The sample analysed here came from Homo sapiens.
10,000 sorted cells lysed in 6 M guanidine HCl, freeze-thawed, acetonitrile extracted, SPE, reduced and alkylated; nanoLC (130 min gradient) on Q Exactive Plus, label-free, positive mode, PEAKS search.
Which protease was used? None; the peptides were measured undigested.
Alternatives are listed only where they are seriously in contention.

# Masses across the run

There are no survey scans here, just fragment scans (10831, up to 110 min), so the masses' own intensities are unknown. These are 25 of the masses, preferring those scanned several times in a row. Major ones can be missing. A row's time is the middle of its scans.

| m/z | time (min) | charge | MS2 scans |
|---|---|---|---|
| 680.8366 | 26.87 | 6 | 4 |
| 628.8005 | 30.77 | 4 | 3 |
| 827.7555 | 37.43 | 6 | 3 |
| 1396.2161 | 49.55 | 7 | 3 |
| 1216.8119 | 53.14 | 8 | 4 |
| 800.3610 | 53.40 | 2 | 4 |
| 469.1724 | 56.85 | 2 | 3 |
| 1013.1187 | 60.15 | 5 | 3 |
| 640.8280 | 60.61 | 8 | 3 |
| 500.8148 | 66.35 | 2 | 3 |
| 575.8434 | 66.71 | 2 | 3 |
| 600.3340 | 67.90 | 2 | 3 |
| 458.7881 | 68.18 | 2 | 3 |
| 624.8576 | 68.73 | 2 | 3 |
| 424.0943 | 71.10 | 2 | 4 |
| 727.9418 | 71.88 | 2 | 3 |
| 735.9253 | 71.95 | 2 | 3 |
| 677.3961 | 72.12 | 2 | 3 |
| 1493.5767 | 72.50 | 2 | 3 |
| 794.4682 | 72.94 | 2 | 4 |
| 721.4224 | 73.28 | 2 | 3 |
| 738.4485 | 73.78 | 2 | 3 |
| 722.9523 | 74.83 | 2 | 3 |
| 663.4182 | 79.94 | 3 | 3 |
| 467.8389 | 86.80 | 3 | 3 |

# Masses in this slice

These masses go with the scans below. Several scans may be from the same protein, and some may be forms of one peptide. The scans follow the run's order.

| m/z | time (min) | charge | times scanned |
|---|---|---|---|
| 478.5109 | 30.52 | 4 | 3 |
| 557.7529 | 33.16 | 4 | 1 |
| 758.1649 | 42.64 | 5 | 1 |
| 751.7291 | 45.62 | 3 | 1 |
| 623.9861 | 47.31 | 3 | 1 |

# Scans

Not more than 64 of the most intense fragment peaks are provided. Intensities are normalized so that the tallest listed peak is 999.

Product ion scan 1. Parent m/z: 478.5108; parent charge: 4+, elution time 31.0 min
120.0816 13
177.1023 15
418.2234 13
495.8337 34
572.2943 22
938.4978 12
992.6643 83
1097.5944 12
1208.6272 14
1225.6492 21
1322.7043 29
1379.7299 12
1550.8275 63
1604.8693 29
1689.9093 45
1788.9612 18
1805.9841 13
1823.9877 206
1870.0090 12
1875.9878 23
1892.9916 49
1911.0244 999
Identified fragments:
120.0816 imm F
177.1023 a2
418.2234 b4
572.2943 b6
1097.5944 y9-NH3
1225.6492 y10-NH3
1322.7043 y11-NH3
1379.7299 y12-NH3
1550.8275 y14
1604.8693 b14-NH3
1689.9093 y15-NH3
1788.9612 b16-NH3
1805.9841 b16
1911.0244 prec
Match: GFRGPGPQLRRGWRPSS (90%)

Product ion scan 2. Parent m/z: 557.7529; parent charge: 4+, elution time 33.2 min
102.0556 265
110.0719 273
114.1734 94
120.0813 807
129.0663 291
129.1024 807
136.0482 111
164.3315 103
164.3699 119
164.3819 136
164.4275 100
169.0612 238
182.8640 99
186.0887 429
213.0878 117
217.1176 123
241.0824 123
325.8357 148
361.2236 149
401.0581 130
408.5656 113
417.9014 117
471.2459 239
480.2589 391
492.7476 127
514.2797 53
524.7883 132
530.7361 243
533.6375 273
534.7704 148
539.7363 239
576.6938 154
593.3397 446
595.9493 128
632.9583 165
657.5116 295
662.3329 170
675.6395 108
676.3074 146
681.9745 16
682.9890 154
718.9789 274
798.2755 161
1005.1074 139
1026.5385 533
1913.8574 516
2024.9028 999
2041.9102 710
Identified fragments:
102.0556 imm E
120.0813 imm F
169.0612 b2-NH3
186.0887 b2
361.2236 y6++
471.2459 y12+++
480.2589 y4
593.3397 y5
1026.5385 y9
1913.8574 y16
2024.9028 y17-H2O
Match: GQEEEEDNRDSSMKLSFRA (90%)

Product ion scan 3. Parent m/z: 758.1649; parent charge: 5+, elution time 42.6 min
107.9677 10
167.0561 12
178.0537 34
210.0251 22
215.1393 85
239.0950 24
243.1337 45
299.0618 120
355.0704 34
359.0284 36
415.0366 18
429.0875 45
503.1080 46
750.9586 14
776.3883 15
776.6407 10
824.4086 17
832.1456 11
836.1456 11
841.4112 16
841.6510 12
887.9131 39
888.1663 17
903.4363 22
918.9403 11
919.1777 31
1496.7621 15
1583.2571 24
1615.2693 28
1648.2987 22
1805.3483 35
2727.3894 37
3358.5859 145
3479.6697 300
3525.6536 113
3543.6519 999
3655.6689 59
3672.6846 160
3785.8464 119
Identified fragments: -
Match: unknown

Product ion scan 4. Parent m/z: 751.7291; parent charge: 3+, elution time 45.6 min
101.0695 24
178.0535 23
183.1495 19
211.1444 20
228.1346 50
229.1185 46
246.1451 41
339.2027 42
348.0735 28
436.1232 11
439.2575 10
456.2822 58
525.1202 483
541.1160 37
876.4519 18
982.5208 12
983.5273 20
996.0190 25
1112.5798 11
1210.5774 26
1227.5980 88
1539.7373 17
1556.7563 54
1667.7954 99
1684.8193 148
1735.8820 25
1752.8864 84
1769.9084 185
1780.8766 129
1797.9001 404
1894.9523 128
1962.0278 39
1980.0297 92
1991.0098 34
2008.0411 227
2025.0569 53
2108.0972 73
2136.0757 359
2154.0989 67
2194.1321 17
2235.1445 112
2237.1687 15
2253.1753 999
Identified fragments:
101.0695 imm Q
183.1495 internal-LP-CO
211.1444 internal-LP
228.1346 y2-H2O
229.1185 y2-NH3
246.1451 y2
339.2027 internal-PLQ
439.2575 y4-NH3
456.2822 y4
983.5273 b8
1112.5798 b9
1210.5774 b10-NH3
1227.5980 b10
1539.7373 b13-NH3
1556.7563 b13
1667.7954 b15-NH3
1684.8193 b15
1769.9084 a16
1780.8766 b16-NH3
1797.9001 b16
1894.9523 b17
1980.0297 a18
1991.0098 b18-NH3
2008.0411 b18
2253.1753 prec
Match: RGWRPSSREDSLEAGLPLQV (90%)

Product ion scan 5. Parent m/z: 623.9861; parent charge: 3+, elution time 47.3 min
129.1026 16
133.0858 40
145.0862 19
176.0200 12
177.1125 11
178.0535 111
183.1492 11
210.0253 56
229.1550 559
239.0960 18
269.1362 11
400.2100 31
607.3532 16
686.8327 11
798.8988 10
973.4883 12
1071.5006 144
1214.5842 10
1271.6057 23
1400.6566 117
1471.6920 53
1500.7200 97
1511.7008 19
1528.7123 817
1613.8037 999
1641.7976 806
Identified fragments:
229.1550 y2
400.2100 b3
1071.5006 b9
1271.6057 b11
1400.6566 b12
1471.6920 b13
1500.7200 a14
1511.7008 b14-NH3
1528.7123 b14
1613.8037 a15
1641.7976 b15
Match: GWRPSSREDSLEAGLPL (90%)

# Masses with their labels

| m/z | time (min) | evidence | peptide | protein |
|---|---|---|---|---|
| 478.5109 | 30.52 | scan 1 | GFRGPGPQLRRGWRPSS | CHGA |
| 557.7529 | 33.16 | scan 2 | GQEEEEDNRDSSMKLSFRA | CHGA |
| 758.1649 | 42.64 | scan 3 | unknown | - |
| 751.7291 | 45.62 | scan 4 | RGWRPSSREDSLEAGLPLQV | CHGA |
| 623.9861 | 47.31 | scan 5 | GWRPSSREDSLEAGLPL | CHGA |

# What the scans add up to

- Scans 1, 2, 4 and 5: 4 peptides of Chromogranin-A (CHGA, P10645). These scans cover residues 360-378 and 382-411 of its 457 residues.